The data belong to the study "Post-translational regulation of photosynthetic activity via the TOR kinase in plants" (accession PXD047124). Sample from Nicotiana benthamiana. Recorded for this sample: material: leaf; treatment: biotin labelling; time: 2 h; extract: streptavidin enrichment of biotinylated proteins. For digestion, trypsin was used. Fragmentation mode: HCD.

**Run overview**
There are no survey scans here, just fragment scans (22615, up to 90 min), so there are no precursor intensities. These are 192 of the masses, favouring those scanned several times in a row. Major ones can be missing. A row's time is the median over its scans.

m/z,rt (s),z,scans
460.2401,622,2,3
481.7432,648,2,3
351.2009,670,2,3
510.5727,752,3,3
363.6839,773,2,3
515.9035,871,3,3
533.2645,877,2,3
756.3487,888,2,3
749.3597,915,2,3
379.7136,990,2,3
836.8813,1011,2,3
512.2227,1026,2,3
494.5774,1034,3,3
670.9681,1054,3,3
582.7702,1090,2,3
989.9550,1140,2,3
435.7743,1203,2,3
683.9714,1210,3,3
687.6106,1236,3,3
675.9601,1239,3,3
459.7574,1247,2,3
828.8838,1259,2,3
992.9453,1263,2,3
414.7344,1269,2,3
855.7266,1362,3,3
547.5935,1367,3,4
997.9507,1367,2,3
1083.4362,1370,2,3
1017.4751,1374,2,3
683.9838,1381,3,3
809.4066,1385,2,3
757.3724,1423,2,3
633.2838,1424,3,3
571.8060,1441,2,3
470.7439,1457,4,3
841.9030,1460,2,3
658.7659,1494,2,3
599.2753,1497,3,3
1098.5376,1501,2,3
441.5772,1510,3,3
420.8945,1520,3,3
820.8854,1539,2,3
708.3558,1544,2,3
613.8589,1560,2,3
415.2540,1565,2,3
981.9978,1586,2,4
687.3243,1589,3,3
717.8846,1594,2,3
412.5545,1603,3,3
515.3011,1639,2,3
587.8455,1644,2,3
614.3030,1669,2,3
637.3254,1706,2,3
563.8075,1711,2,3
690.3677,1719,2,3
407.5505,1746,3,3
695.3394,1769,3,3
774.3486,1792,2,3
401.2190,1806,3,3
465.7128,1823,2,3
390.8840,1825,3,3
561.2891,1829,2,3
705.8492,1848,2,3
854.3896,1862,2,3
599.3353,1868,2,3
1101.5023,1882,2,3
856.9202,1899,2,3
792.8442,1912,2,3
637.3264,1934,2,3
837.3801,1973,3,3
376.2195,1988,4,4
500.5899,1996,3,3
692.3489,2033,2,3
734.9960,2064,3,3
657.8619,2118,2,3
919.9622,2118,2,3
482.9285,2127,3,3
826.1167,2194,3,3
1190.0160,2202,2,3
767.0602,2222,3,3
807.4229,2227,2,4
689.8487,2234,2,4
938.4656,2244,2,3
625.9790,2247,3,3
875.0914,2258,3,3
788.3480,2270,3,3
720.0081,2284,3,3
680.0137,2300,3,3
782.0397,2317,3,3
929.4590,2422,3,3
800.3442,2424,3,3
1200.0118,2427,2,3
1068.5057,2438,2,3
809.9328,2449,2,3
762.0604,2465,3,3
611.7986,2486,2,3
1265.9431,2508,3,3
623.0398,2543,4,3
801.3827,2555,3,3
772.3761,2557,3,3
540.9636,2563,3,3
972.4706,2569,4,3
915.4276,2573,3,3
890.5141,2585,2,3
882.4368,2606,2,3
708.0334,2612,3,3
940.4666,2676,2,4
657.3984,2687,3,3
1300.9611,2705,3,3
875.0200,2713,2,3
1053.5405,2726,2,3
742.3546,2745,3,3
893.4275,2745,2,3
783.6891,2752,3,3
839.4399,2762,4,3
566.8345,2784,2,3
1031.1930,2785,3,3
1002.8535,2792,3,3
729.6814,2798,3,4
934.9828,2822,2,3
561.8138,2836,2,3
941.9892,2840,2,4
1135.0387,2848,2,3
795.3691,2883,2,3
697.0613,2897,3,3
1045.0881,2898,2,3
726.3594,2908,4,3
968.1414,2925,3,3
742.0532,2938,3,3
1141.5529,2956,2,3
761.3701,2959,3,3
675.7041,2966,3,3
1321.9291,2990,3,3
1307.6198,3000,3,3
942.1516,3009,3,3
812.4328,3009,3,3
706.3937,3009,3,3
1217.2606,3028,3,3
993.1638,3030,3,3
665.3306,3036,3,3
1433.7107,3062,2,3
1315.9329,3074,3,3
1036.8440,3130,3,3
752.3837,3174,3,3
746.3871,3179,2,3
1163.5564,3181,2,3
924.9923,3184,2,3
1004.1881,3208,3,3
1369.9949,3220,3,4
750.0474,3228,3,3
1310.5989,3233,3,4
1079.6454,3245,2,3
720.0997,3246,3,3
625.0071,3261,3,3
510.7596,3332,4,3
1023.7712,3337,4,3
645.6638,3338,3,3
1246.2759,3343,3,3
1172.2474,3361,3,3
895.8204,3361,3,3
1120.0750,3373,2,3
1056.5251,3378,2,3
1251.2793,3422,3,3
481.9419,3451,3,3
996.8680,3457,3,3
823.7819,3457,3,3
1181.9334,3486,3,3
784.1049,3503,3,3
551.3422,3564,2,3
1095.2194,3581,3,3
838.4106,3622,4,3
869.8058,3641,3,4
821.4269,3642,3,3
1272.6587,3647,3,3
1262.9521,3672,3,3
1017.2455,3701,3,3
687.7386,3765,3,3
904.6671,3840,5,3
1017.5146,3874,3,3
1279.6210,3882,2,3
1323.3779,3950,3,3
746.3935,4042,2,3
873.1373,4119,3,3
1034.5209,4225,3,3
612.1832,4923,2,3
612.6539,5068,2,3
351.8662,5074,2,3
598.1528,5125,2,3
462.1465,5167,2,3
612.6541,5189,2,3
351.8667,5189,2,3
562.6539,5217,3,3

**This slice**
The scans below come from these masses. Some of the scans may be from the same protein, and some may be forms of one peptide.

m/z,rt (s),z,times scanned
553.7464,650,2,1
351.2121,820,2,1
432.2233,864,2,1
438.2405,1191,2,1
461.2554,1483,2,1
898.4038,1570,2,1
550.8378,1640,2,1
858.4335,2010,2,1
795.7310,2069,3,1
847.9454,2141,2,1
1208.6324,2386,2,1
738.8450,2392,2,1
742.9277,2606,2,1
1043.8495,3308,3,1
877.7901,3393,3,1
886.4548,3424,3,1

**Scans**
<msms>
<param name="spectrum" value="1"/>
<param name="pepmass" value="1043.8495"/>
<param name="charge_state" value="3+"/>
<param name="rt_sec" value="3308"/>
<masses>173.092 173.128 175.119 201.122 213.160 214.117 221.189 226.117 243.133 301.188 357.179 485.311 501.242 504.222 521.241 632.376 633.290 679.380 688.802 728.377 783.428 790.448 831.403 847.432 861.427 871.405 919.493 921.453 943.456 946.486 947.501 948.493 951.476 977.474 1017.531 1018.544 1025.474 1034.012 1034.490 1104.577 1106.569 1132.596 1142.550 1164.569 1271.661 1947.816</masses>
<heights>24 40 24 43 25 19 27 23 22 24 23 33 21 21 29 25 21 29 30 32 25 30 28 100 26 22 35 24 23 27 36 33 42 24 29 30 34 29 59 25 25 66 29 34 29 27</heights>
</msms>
Peaks accounted for: y_5 485.311 | y_6 +F 632.376 | y_8 +SA 790.448 | y_9 +E 919.493 | y_10 +V 1018.544 | y_11 +N 1132.596 | y_19 2+ 1034.012 | y_26 3+ 943.456 | b_2 +TV 201.122 | b_8 861.427 | y_19-NH3 2+ 1025.474 | a_2 173.128 | GPA internal 226.117
Candidate peptides:
#1 TVVDAFLDSLPSM[Oxidation]FQDNVNVESAFGPALK with an M+2 precursor, probability 0.60
#2 TVVDAFLDSLPSM[Oxidation]FQDN[Deamidated]VNVESAFGPALK with an M+1 precursor, probability 0.20
#3 TVVDAFLDSLPSM[Oxidation]FQ[Deamidated]DNVNVESAFGPALK with an M+1 precursor, probability 0.10
A deamidated peptide is hard to tell from a heavier isotope of the unmodified one.
From: Protein transport protein Sec24-like At3g07100 (LOC104238491, A0A1U7XNG1, Nicotiana sylvestris)

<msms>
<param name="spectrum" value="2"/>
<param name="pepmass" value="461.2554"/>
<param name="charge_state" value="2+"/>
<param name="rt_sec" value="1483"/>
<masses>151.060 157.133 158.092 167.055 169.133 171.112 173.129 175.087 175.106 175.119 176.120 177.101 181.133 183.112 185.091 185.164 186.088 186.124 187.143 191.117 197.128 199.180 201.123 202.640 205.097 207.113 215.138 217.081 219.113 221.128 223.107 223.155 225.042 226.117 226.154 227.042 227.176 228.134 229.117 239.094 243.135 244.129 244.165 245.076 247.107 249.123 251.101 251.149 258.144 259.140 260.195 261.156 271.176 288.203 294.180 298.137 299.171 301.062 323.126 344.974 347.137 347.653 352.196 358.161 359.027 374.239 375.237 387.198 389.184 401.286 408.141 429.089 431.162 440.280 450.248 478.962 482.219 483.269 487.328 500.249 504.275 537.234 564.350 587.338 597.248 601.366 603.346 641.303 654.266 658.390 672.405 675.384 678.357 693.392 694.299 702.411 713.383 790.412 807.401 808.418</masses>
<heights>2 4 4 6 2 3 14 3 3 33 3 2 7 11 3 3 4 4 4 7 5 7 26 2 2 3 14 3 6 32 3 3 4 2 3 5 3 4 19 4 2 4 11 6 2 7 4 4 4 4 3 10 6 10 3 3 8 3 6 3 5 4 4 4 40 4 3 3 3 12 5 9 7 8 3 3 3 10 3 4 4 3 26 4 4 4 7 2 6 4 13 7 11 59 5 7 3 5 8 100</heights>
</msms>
Peaks accounted for: y_1 +R 175.119 | y_2 +L 288.203 | y_3 +L 401.286 | y_4 +Y 564.350 | y_5 +E 693.392 | y_6 +D 808.418 | b_2 +ID 229.117 | b_3 +E 358.161 | y_1-NH3 158.092 | y_2-NH3 271.176 | y_5-H2O 675.384 | y_6-H2O 790.412 | a_2 201.123 | DEY internal 408.141 | y_1 isotope 176.120
Candidate peptides:
#1 IDEYLLR, probability 0.99
From: Protein transport protein Sec24-like At3g07100 (LOC104238491, A0A1U7XNG1, Nicotiana sylvestris)

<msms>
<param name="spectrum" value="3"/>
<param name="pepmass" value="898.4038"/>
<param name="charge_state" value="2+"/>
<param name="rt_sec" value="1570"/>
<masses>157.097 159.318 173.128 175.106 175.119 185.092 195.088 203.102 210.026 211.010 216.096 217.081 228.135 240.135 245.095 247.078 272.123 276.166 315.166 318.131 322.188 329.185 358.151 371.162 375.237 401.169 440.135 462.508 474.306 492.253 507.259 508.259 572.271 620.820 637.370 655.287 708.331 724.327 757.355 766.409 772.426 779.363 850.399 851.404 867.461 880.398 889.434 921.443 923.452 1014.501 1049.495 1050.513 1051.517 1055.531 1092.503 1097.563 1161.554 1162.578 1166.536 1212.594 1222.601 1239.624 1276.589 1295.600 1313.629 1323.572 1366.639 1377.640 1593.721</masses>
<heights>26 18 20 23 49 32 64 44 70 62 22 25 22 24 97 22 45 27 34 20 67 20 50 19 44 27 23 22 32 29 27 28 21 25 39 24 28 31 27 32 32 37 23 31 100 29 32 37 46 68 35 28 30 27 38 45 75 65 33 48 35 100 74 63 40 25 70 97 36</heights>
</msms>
Peaks accounted for: y_1 +R 175.119 | y_2 +T 276.166 | y_3 +V 375.237 | y_4 +V 474.306 | y_5 +Y 637.370 | y_6 +E 766.409 | y_7 +T 867.461 | y_8 +M[Oxidation] 1014.501 | y_9 +F 1161.554 | y_10 +D 1276.589 | y_11 +T 1377.640 | y_13 +SE 1593.721 | b_2 +TT 203.102 | y_9-CH4SO 1097.563 | y_9-H2O 2+ 572.271 | y_10-CH4SO 1212.594 | b_2-H2O 185.092 | b_3-H2O 272.123 | b_4-H2O 401.169 | a_2 175.106 | TSE internal 318.131
Candidate peptides:
#1 TTSETDFM[Oxidation]TEYVVTR, probability 0.99
From: Mitogen-activated protein kinase (LOC104239991, A0A1U7XTW1, Nicotiana sylvestris)

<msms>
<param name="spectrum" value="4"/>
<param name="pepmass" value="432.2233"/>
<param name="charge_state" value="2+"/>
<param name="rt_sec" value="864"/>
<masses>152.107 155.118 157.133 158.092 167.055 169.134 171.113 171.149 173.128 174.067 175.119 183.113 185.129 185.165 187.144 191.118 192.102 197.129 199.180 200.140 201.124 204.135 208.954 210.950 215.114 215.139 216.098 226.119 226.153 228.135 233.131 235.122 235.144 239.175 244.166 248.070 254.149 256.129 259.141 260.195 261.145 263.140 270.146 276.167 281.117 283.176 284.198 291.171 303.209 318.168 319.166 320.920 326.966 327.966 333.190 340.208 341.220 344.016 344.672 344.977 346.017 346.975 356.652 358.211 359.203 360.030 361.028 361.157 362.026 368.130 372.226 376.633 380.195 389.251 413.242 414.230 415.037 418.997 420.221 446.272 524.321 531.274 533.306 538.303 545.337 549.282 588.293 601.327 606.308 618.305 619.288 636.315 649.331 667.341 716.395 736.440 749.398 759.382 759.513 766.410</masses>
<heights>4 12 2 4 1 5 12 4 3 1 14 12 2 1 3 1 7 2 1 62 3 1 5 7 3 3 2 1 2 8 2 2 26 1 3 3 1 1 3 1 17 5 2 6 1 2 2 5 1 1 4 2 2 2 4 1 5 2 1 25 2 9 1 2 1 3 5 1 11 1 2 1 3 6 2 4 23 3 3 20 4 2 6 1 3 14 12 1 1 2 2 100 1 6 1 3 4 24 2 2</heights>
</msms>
Peaks accounted for: y_1 +R 175.119 | y_2 +T 276.167 | y_3 +L 389.251 | y_4 +C[Carbamidomethyl] 549.282 | y_5 +S 636.315 | y_6 +I 749.398 | b_2 +NI 228.135 | y_1-NH3 158.092 | y_2-NH3 259.141 | y_3-NH3 372.226 | y_4-H2O 531.274 | y_5-H2O 618.305 | y_5-NH3 619.288 | a_2 200.140 | ISC[Carbamidomethyl] internal 361.157
Candidate peptides:
#1 NISC[Carbamidomethyl]LTR, probability 0.99
From: Malate dehydrogenase (MD1, Q9FSF0, Nicotiana tabacum)

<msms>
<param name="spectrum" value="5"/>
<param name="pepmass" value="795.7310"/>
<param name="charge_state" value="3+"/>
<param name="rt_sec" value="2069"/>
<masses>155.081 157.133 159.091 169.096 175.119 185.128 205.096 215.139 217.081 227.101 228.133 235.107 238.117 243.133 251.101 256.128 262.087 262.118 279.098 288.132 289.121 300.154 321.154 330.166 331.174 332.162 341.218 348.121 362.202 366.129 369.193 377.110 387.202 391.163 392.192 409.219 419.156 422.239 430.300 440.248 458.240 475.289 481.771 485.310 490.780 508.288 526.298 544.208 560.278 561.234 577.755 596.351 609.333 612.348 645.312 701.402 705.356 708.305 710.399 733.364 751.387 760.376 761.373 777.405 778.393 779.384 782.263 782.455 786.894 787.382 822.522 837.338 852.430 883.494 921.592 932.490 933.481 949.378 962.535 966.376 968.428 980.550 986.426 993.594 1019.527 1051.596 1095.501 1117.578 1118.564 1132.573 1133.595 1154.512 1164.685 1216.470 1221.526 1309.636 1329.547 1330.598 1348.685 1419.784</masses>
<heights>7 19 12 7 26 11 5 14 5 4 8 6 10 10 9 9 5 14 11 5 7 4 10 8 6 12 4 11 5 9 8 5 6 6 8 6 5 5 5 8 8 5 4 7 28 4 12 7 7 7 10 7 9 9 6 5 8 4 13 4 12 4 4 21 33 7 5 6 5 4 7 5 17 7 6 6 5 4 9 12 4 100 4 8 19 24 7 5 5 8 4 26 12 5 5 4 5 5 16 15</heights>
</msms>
Peaks accounted for: y_4 362.202 | y_5 +L 475.289 | y_6 +H 612.348 | y_8 +GL 782.455 | y_9 +T 883.494 | y_10 +P 980.550 | y_10 2+ 490.780 | y_11 +A 1051.596 | y_11 2+ 526.298 | y_12 +L 1164.685 | y_15 +PGT 1419.784 | y_15 2+ 710.399 | b_2 +AI 185.128 | b_3 +M[Oxidation] 332.162 | b_5 +ND 561.234 | b_6 +F 708.305 | b_7 +E 837.338 | b_8 +E 966.376 | b_11 +PGT 1221.526 | y_10-H2O 962.535 | y_10-H2O 2+ 481.771 | y_15-H2O 2+ 701.402 | b_5-NH3 544.208 | b_8-NH3 949.378 | a_2 157.133 | LGG internal 228.133 | PGT-H2O internal 238.117 | PGT internal 256.128 | M[Oxidation]ND internal 377.110 | TGLH internal 409.219 | PGTLA internal 440.248
Candidate peptides:
#1 AIM[Oxidation]NDFEEPGTLAPTGLHLGGTK, probability 0.99
From: Profilin (LOC104226181, A0A1U7WGL4, Nicotiana sylvestris)
Another precursor seems to contribute: IESELSNIC[Carbamidomethyl]DGILK [z=2] - b_2 243.133 | b_3 330.166 | y_4 430.300 | y_6 705.356 | y_8 932.490 | y_12 1348.685

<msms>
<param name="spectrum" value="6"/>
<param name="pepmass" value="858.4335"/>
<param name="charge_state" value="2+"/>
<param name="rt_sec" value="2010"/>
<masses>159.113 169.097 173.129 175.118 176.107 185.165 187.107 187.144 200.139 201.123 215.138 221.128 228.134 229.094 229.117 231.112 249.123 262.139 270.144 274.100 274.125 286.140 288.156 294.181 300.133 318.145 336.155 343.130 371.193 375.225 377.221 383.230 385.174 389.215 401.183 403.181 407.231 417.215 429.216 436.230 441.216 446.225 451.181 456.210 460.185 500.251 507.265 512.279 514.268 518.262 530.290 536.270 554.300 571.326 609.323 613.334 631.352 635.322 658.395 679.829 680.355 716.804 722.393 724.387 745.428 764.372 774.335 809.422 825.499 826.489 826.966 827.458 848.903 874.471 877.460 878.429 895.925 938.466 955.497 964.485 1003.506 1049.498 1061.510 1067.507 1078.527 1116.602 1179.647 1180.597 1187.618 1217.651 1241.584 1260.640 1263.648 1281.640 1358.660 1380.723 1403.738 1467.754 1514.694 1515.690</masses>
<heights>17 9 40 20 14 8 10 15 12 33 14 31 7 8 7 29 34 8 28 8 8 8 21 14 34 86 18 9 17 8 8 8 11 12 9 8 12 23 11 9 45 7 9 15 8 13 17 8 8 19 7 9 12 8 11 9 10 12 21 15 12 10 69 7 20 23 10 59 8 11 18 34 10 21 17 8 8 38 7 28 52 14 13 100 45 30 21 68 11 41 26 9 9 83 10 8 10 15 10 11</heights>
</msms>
Peaks accounted for: y_2 +FK 294.181 | y_3 +M[Oxidation] 441.216 | y_4 +I 554.300 | y_6 +PA 722.393 | y_7 +S 809.422 | y_8 +E 938.466 | y_9 +E 1067.507 | y_10 +I 1180.597 | y_11 +T 1281.640 | b_2 +FT 249.123 | b_3 +S 336.155 | b_5 +VT 536.270 | y_3-CH4SO 377.221 | y_6-CH4SO 658.395 | y_7-CH4SO 745.428 | y_8-CH4SO 874.471 | y_9-CH4SO 1003.506 | y_9-H2O 1049.498 | y_13-CH4SO 1403.738 | b_2-H2O 231.112 | b_3-H2O 318.145 | b_4-H2O 417.215 | b_5-H2O 518.262 | b_6-H2O 631.352 | a_2 221.128 | SV-CO internal 159.113 | PA internal 169.097 | VT-CO internal 173.129 | SV internal 187.107 | TI-CO internal 187.144 | VT internal 201.123 | TI internal 215.138 | TSV-H2O internal 270.144 | TSV internal 288.156 | ESPA internal 385.174 | PAIM[Oxidation] internal 429.216
Candidate peptides:
#1 FTSVTIEESPAIM[Oxidation]FK, probability 0.99
From: phosphoribosylformylglycinamidine synthase (LOC107771670, A0A1S3Y367, Nicotiana tabacum)

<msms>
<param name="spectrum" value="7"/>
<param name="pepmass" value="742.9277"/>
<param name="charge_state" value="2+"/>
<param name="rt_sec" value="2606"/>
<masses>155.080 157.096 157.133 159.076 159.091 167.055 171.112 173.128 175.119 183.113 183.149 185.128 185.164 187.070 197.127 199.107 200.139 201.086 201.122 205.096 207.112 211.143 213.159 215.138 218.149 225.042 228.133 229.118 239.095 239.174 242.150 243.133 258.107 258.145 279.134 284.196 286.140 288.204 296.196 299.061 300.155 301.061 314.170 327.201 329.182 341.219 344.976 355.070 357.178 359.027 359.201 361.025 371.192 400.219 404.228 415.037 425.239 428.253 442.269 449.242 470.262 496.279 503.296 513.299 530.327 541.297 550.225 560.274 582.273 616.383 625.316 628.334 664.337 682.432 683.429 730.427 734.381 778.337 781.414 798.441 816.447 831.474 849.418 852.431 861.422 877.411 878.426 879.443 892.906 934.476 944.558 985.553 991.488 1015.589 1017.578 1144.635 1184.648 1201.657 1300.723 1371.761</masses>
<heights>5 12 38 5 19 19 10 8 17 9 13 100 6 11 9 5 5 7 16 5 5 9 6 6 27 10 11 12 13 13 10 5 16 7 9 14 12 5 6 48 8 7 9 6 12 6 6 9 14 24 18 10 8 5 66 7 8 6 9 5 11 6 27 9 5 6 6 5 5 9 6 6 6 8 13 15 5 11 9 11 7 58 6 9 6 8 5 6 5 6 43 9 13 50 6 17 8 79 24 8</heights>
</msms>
Peaks accounted for: y_2 +AK 218.149 | y_3 +W 404.228 | y_4 +V 503.296 | y_5 +L 616.383 | y_6 +N 730.427 | y_7 +T 831.474 | y_8 +L 944.558 | y_9 +A 1015.589 | y_10 +E 1144.635 | y_11 +G 1201.657 | y_12 +V 1300.723 | y_13 +A 1371.761 | b_2 +LA 185.128 | b_3 +V 284.196 | b_4 +G 341.219 | b_5 +E 470.262 | b_6 +A 541.297 | y_2-H2O 200.139 | y_2-NH3 201.122 | a_2 157.133 | a_5 442.269 | a_6 513.299 | VG internal 157.096 | GE-CO internal 159.076 | AV internal 171.112 | LV-CO internal 185.164 | GE internal 187.070 | LT-H2O internal 197.127 | EA internal 201.086 | LV internal 213.159 | LT internal 215.138 | NL internal 228.133 | GEA internal 258.107 | VGE internal 286.140 | EAL internal 314.170 | NLV internal 327.201 | LTN internal 329.182 | AVGE internal 357.178 | GEAL internal 371.192 | ALTN internal 400.219 | TNLV internal 428.253 | imm. W 159.091
Candidate peptides:
#1 LAVGEALTNLVWAK, probability 0.99
From: phosphoribosylformylglycinamidine synthase (LOC107771670, A0A1S3Y367, Nicotiana tabacum)

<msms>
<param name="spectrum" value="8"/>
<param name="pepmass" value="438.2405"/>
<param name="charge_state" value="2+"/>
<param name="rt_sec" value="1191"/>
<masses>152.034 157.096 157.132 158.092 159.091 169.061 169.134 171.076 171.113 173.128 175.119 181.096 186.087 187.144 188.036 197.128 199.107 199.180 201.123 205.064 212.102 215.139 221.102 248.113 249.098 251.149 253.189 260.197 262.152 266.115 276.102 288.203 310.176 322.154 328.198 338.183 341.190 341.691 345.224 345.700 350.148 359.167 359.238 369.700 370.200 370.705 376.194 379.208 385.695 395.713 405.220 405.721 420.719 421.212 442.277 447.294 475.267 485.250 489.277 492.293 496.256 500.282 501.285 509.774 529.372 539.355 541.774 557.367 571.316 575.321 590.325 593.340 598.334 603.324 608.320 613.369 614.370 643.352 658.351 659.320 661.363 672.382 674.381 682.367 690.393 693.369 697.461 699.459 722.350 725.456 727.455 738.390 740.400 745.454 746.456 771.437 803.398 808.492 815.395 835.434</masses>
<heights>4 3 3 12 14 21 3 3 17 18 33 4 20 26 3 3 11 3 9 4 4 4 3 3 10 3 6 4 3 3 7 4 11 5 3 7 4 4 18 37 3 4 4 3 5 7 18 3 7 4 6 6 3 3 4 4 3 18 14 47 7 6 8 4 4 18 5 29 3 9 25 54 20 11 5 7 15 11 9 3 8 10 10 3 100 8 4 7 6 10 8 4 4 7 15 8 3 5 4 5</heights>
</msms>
Peaks accounted for: y_1 +R 175.119 | y_2 +L 288.203 | y_3 +G 345.224 | y_4 +F 492.293 | y_5 +T 593.340 | y_6 +P 690.393 | y_6 2+ 345.700 | b_2 +AN 186.087 | y_3-NH3 328.198 | y_4-NH3 475.267 | y_6-H2O 672.382 | b_2-NH3 169.061 | b_3-NH3 266.115 | a_2 158.092
Candidate peptides:
#1 ANPTFGLR, probability 0.99
From: Phenazine biosynthesis-like domain-containing protein 1 (LOC104242294, A0A1U7XXJ7, Nicotiana sylvestris)

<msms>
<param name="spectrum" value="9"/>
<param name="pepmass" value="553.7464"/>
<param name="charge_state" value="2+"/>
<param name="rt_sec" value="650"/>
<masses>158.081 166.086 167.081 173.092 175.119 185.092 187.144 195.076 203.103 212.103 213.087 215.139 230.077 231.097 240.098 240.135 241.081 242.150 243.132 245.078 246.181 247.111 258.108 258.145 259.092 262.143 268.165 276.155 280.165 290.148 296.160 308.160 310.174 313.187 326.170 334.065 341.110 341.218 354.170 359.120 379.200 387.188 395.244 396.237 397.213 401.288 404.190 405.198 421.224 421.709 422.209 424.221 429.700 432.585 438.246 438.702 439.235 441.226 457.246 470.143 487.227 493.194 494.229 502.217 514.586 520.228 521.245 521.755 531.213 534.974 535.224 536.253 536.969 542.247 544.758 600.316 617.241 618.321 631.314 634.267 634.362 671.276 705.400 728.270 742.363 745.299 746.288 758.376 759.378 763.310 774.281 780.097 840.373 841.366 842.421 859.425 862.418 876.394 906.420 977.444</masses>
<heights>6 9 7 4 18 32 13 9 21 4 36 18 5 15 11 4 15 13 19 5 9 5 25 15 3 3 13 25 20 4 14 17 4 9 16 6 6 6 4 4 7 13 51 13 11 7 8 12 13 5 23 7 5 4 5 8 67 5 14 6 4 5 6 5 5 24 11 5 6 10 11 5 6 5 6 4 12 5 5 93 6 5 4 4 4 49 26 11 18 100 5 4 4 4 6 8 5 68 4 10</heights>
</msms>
Peaks accounted for: y_2 +EK 276.155 | y_3 +E 405.198 | y_4 +D 520.228 | y_5 +N 634.267 | y_6 +E 763.310 | y_7 +L 876.394 | y_7 2+ 438.702 | y_8 +T 977.444 | b_2 +ET 231.097 | y_2-H2O 258.145 | y_3-H2O 387.188 | y_4-H2O 502.217 | y_5-NH3 617.241 | y_6-H2O 745.299 | y_6-NH3 746.288 | y_7-H2O 2+ 429.700 | b_2-H2O 213.087 | b_3-H2O 326.170 | a_2 203.103 | TL-CO internal 187.144 | TL internal 215.139 | ND internal 230.077 | EE-H2O internal 241.081 | LE internal 243.132 | DE internal 245.078 | EE internal 259.092 | END-H2O internal 341.110 | END internal 359.120
Candidate peptides:
#1 ETLENDEEK, probability 0.99
From: Chaperonin 60 subunit beta 2, chloroplastic (LOC104237729, A0A1U7XDU4, Nicotiana sylvestris)

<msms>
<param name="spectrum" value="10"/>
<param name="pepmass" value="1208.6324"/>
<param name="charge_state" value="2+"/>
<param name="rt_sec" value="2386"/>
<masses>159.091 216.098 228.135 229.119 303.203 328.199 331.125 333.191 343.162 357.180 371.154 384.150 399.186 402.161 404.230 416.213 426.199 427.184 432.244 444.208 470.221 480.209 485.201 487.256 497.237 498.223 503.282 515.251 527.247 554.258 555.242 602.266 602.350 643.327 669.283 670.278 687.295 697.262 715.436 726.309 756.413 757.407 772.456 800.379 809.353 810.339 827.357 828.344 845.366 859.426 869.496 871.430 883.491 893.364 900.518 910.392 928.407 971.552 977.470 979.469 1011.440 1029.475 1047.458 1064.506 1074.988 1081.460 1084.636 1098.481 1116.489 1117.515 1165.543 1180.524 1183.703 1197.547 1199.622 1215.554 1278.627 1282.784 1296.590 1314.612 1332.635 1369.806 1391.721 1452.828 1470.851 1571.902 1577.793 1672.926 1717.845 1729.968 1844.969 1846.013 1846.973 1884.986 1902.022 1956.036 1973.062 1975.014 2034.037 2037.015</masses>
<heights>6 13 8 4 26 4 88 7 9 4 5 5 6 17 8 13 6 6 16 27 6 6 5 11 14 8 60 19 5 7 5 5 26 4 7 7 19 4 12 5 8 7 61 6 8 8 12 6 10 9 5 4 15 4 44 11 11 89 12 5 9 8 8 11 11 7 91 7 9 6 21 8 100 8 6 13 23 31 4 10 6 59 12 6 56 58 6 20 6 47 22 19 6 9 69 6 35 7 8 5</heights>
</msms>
Peaks accounted for: y_3 +GVK 303.203 | y_4 +E 432.244 | y_5 +A 503.282 | y_6 +V 602.350 | y_7 +L 715.436 | y_8 +G 772.456 | y_9 +Q 900.518 | y_10 +A 971.552 | y_11 +L 1084.636 | y_12 +V 1183.703 | y_13 +V 1282.784 | y_14 +S 1369.806 | y_15 +T 1470.851 | y_16 +T 1571.902 | y_18 +GT 1729.968 | y_20 +GD 1902.022 | y_21 +A 1973.062 | b_2 +TN 216.098 | b_3 +D 331.125 | b_4 +L 444.208 | b_5 +A 515.251 | b_7 +GD 687.295 | b_9 +GT 845.366 | b_11 +TT 1047.458 | b_14 +SVV 1332.635 | y_9-NH3 883.491 | y_20-NH3 1884.986 | y_21-NH3 1956.036 | b_4-H2O 426.199 | b_4-NH3 427.184 | b_5-H2O 497.237 | b_5-NH3 498.223 | b_6-H2O 554.258 | b_6-NH3 555.242 | b_7-H2O 669.283 | b_8-H2O 726.309 | b_9-H2O 827.357 | b_9-NH3 828.344 | b_10-H2O 928.407 | b_12-H2O 1116.489 | b_13-H2O 1215.554 | b_14-H2O 1314.612 | a_4 416.213 | precursor-H2O 2+ 1199.622 | DL internal 229.119 | NDL internal 343.162 | DLAG internal 357.180
Candidate peptides:
#1 TNDLAGDGTTTSVVLAQGLVAEGVK, probability 0.99
From: Chaperonin 60 subunit beta 2, chloroplastic (LOC104237729, A0A1U7XDU4, Nicotiana sylvestris)

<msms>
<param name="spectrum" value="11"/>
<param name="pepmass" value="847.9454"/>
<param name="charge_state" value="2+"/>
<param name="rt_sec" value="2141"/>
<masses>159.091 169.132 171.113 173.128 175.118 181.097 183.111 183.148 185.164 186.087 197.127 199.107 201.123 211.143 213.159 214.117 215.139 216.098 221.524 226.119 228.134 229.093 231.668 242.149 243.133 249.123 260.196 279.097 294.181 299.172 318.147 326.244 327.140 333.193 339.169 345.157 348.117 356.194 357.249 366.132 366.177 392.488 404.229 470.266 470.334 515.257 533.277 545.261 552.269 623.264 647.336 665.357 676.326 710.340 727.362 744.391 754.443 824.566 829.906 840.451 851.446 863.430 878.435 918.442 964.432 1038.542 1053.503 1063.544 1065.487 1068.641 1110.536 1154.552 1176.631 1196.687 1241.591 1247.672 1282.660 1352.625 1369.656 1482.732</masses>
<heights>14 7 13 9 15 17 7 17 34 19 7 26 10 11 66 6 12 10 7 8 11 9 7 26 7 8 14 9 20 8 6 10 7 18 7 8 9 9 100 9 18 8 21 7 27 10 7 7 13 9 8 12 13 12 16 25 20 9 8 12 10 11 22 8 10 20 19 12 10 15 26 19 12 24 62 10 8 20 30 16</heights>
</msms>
Peaks accounted for: y_2 +FK 294.181 | y_4 +EE 552.269 | y_5 +L 665.357 | y_7 +SV 851.446 | y_9 +DS 1053.503 | y_10 +T 1154.552 | y_11 +S 1241.591 | y_12 +Q 1369.656 | y_13 +I 1482.732 | b_2 +VL 213.159 | b_3 +I 326.244 | y_5-H2O 647.336 | y_12-NH3 1352.625 | y_12-H2O 2+ 676.326 | a_2 185.164
Candidate peptides:
#1 VLIQSTDSSVLEEFK, probability 0.99
From: glycerophosphodiester phosphodiesterase (NtGPDL, Q2WGN6, Nicotiana tabacum)

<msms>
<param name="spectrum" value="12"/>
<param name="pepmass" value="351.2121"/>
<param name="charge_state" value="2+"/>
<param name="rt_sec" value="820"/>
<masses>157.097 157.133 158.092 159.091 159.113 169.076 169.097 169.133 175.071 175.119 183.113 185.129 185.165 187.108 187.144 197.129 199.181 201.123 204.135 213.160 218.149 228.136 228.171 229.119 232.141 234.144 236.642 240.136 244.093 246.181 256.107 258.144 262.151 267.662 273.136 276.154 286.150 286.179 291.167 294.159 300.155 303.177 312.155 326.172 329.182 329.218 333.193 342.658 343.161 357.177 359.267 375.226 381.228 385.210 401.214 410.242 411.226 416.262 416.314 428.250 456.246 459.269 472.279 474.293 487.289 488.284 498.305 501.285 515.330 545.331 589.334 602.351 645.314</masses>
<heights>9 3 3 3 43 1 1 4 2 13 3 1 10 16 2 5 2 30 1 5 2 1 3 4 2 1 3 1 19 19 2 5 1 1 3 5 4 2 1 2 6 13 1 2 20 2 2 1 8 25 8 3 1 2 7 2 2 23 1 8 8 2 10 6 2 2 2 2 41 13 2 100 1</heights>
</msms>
Peaks accounted for: y_2 +VK 246.181 | y_3 +I 359.267 | y_4 +D 474.293 | y_5 +A 545.331 | y_6 +G 602.351 | b_2 +VG 157.097 | b_3 +A 228.136 | b_4 +D 343.161 | b_5 +I 456.246 | y_2-H2O 228.171 | a_5 428.250 | GAD internal 244.093 | ADI internal 300.155 | GADI internal 357.177
Candidate peptides:
#1 VGADIVK, probability 0.90
#2 VGADLVK, probability 0.05
The sequence fits with Ile and with Leu.
From: Chaperonin 60 subunit beta 2, chloroplastic (LOC104237729, A0A1U7XDU4, Nicotiana sylvestris)

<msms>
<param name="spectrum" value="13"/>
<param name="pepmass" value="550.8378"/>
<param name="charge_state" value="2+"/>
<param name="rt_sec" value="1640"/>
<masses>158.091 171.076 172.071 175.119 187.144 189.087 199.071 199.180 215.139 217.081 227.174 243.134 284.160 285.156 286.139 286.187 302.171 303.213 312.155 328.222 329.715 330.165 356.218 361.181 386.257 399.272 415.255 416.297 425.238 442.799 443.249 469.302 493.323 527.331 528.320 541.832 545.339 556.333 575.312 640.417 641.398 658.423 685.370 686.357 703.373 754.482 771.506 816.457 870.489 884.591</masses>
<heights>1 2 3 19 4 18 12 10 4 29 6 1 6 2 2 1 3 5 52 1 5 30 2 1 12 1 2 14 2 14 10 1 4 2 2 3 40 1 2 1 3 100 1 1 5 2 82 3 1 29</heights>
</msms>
Peaks accounted for: y_2 +RK 303.213 | y_3 +L 416.297 | y_4 +E 545.339 | y_5 +L 658.423 | y_5 2+ 329.715 | y_6 +I 771.506 | y_6 2+ 386.257 | y_7 +L 884.591 | y_7 2+ 442.799 | b_2 +ES 217.081 | b_3 +L 330.165 | b_4 +I 443.249 | b_5 +L 556.333 | b_6 +E 685.370 | y_2-NH3 286.187 | y_3-NH3 399.272 | y_4-H2O 527.331 | y_5-H2O 640.417 | y_5-NH3 641.398 | y_6-NH3 754.482 | b_2-H2O 199.071 | b_3-H2O 312.155 | b_4-H2O 425.238 | a_2 189.087 | a_3 302.171 | a_4 415.255 | precursor-H2O 2+ 541.832 | LI-CO internal 199.180 | LE-CO internal 215.139 | LI internal 227.174 | LE internal 243.134 | ILE internal 356.218 | LILE internal 469.302
Candidate peptides:
#1 ESLILELRK, probability 0.75

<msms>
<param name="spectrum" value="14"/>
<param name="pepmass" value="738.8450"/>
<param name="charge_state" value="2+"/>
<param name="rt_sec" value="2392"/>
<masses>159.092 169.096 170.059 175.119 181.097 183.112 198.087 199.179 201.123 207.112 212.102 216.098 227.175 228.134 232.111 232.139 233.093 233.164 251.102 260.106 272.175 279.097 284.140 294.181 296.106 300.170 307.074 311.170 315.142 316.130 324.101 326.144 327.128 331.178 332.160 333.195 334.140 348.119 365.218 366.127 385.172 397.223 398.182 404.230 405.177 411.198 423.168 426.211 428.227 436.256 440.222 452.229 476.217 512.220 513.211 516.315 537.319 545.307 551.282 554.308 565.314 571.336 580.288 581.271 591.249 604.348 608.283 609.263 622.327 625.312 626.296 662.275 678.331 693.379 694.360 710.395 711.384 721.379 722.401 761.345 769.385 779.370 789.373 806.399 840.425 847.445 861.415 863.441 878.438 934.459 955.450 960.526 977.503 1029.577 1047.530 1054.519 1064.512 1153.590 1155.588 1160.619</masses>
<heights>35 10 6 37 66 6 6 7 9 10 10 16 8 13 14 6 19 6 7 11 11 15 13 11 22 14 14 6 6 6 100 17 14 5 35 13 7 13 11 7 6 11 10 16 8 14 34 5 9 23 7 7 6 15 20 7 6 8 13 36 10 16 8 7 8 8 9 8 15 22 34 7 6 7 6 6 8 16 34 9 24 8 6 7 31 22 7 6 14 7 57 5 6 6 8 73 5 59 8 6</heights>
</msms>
Peaks accounted for: y_2 +FK 294.181 | y_3 +A 365.218 | y_4 +A 436.256 | y_5 +D 551.282 | y_7 +FA 769.385 | y_8 +A 840.425 | y_9 +D 955.450 | y_10 +V 1054.519 | y_11 +V 1153.590 | b_2 +YC[Carbamidomethyl] 324.101 | b_3 +V 423.168 | a_2 296.106 | DAF internal 334.140 | DAFA internal 405.177
Candidate peptides:
#1 YC[Carbamidomethyl]VVDAFADAAFK, probability 0.99
From: Phenazine biosynthesis-like domain-containing protein 1 (LOC104242294, A0A1U7XXJ7, Nicotiana sylvestris)

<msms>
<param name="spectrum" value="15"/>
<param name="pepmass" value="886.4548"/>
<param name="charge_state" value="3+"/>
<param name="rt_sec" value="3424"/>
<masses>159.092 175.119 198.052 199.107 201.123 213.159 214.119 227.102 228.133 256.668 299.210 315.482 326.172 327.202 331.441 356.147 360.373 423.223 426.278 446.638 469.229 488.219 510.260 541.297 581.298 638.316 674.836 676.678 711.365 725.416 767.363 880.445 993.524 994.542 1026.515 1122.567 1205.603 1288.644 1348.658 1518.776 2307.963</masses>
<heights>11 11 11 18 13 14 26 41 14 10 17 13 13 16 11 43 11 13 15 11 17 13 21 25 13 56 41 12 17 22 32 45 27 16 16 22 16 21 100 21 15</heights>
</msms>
Peaks accounted for: y_3 +FEK 423.223 | y_4 +S 510.260 | y_5 +A 581.298 | y_6 +G 638.316 | y_7 +E 767.363 | y_8 +L 880.445 | y_9 +I 993.524 | y_10 +E 1122.567 | y_12 +PE 1348.658 | y_12 2+ 674.836 | y_14 +GL 1518.776 | b_3 +AAA 214.119 | b_4 +L 327.202 | b_5 +V 426.278 | b_6 +D 541.297 | b_8 +LA 725.416 | b_11 +EDG 1026.515 | a_4 299.210 | PE-CO internal 199.107 | LV internal 213.159 | PE internal 227.102 | GIG internal 228.133 | PEE internal 356.147 | LPEE internal 469.229
Candidate peptides:
#1 AAALVDLAEDGIGLPEEILEGASFEK, probability 0.99
From: Two pore calcium channel protein 1A (TPC1A, Q75VR1, Nicotiana tabacum) (or a close relative)

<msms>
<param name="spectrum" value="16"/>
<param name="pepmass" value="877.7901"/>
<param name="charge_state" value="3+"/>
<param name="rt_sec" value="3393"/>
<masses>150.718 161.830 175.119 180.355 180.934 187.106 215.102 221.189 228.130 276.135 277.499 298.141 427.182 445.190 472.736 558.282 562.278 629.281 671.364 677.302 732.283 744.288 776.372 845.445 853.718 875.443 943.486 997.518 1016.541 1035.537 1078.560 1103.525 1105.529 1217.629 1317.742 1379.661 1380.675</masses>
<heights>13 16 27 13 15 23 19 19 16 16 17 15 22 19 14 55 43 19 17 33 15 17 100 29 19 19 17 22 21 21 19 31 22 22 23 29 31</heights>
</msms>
Peaks accounted for: y_1 +R 175.119 | y_5 562.278 | y_6 +D 677.302 | y_7 +V 776.372 | y_8 +V 875.443 | y_10 +NN 1103.525 | y_12 +YL 1379.661 | b_2 +DV 215.102 | b_4 +TE 445.190 | b_5 +L 558.282 | b_6 +I 671.364 | b_9 +GNT 943.486 | b_3-H2O 298.141 | b_4-H2O 427.182 | a_2 187.106 | y_12 isotope 1380.675
Candidate peptides:
#1 DVTELIGNTPLVYLNNVVDGC[Carbamidomethyl]VAR, probability 0.99
From: Cysteine synthase (LOC104232801, A0A1U7X0M4, Nicotiana sylvestris)

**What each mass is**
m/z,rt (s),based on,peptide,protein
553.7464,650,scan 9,ETLENDEEK,"Chaperonin 60 subunit beta 2, chloroplastic (A0A1U7XDU4)"
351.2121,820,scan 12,VGADIVK,"Chaperonin 60 subunit beta 2, chloroplastic (A0A1U7XDU4)"
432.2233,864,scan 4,NISC[Carbamidomethyl]LTR,MD1
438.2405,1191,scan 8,ANPTFGLR,Phenazine biosynthesis-like domain-containing protein 1 (A0A1U7XXJ7)
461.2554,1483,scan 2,IDEYLLR,Protein transport protein Sec24-like At3g07100 (A0A1U7XNG1)
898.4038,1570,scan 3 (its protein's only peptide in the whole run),TTSETDFM[Oxidation]TEYVVTR,Mitogen-activated protein kinase (A0A1U7XTW1) (rests on one peptide)
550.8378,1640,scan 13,ESLILELRK (uncertain),-
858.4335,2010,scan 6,FTSVTIEESPAIM[Oxidation]FK,phosphoribosylformylglycinamidine synthase (A0A1S3Y367)
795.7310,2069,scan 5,AIM[Oxidation]NDFEEPGTLAPTGLHLGGTK,Profilin (A0A1U7WGL4)
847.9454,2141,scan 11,VLIQSTDSSVLEEFK,NtGPDL
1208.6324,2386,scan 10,TNDLAGDGTTTSVVLAQGLVAEGVK,"Chaperonin 60 subunit beta 2, chloroplastic (A0A1U7XDU4)"
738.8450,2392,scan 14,YC[Carbamidomethyl]VVDAFADAAFK,Phenazine biosynthesis-like domain-containing protein 1 (A0A1U7XXJ7)
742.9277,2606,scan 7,LAVGEALTNLVWAK,phosphoribosylformylglycinamidine synthase (A0A1S3Y367)
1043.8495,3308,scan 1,TVVDAFLDSLPSM[Oxidation]FQDNVNVESAFGPALK with an M+2 precursor (uncertain),Protein transport protein Sec24-like At3g07100 (A0A1U7XNG1)
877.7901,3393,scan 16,DVTELIGNTPLVYLNNVVDGC[Carbamidomethyl]VAR,Cysteine synthase (A0A1U7X0M4)
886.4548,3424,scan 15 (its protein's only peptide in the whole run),AAALVDLAEDGIGLPEEILEGASFEK,TPC1A (or a close relative) (rests on one peptide)

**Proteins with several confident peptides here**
- Scans 1 and 2: 2 peptides of Protein transport protein Sec24-like At3g07100 (LOC104238491, A0A1U7XNG1, Nicotiana sylvestris). These scans cover residues 540-568 and 898-904 of its 1044 residues.
- Scans 6 and 7: 2 peptides of phosphoribosylformylglycinamidine synthase (LOC107771670, A0A1S3Y367, Nicotiana tabacum). These scans cover residues 821-834 and 1287-1301 of its 1417 residues.
- Scans 8 and 14: 2 peptides of Phenazine biosynthesis-like domain-containing protein 1 (LOC104242294, A0A1U7XXJ7, Nicotiana sylvestris). These scans cover residues 8-20 and 61-68 of its 291 residues.
- Scans 9, 10 and 12: 3 peptides of Chaperonin 60 subunit beta 2, chloroplastic (LOC104237729, A0A1U7XDU4, Nicotiana sylvestris). These scans cover residues 135-159 and 484-499 of its 599 residues.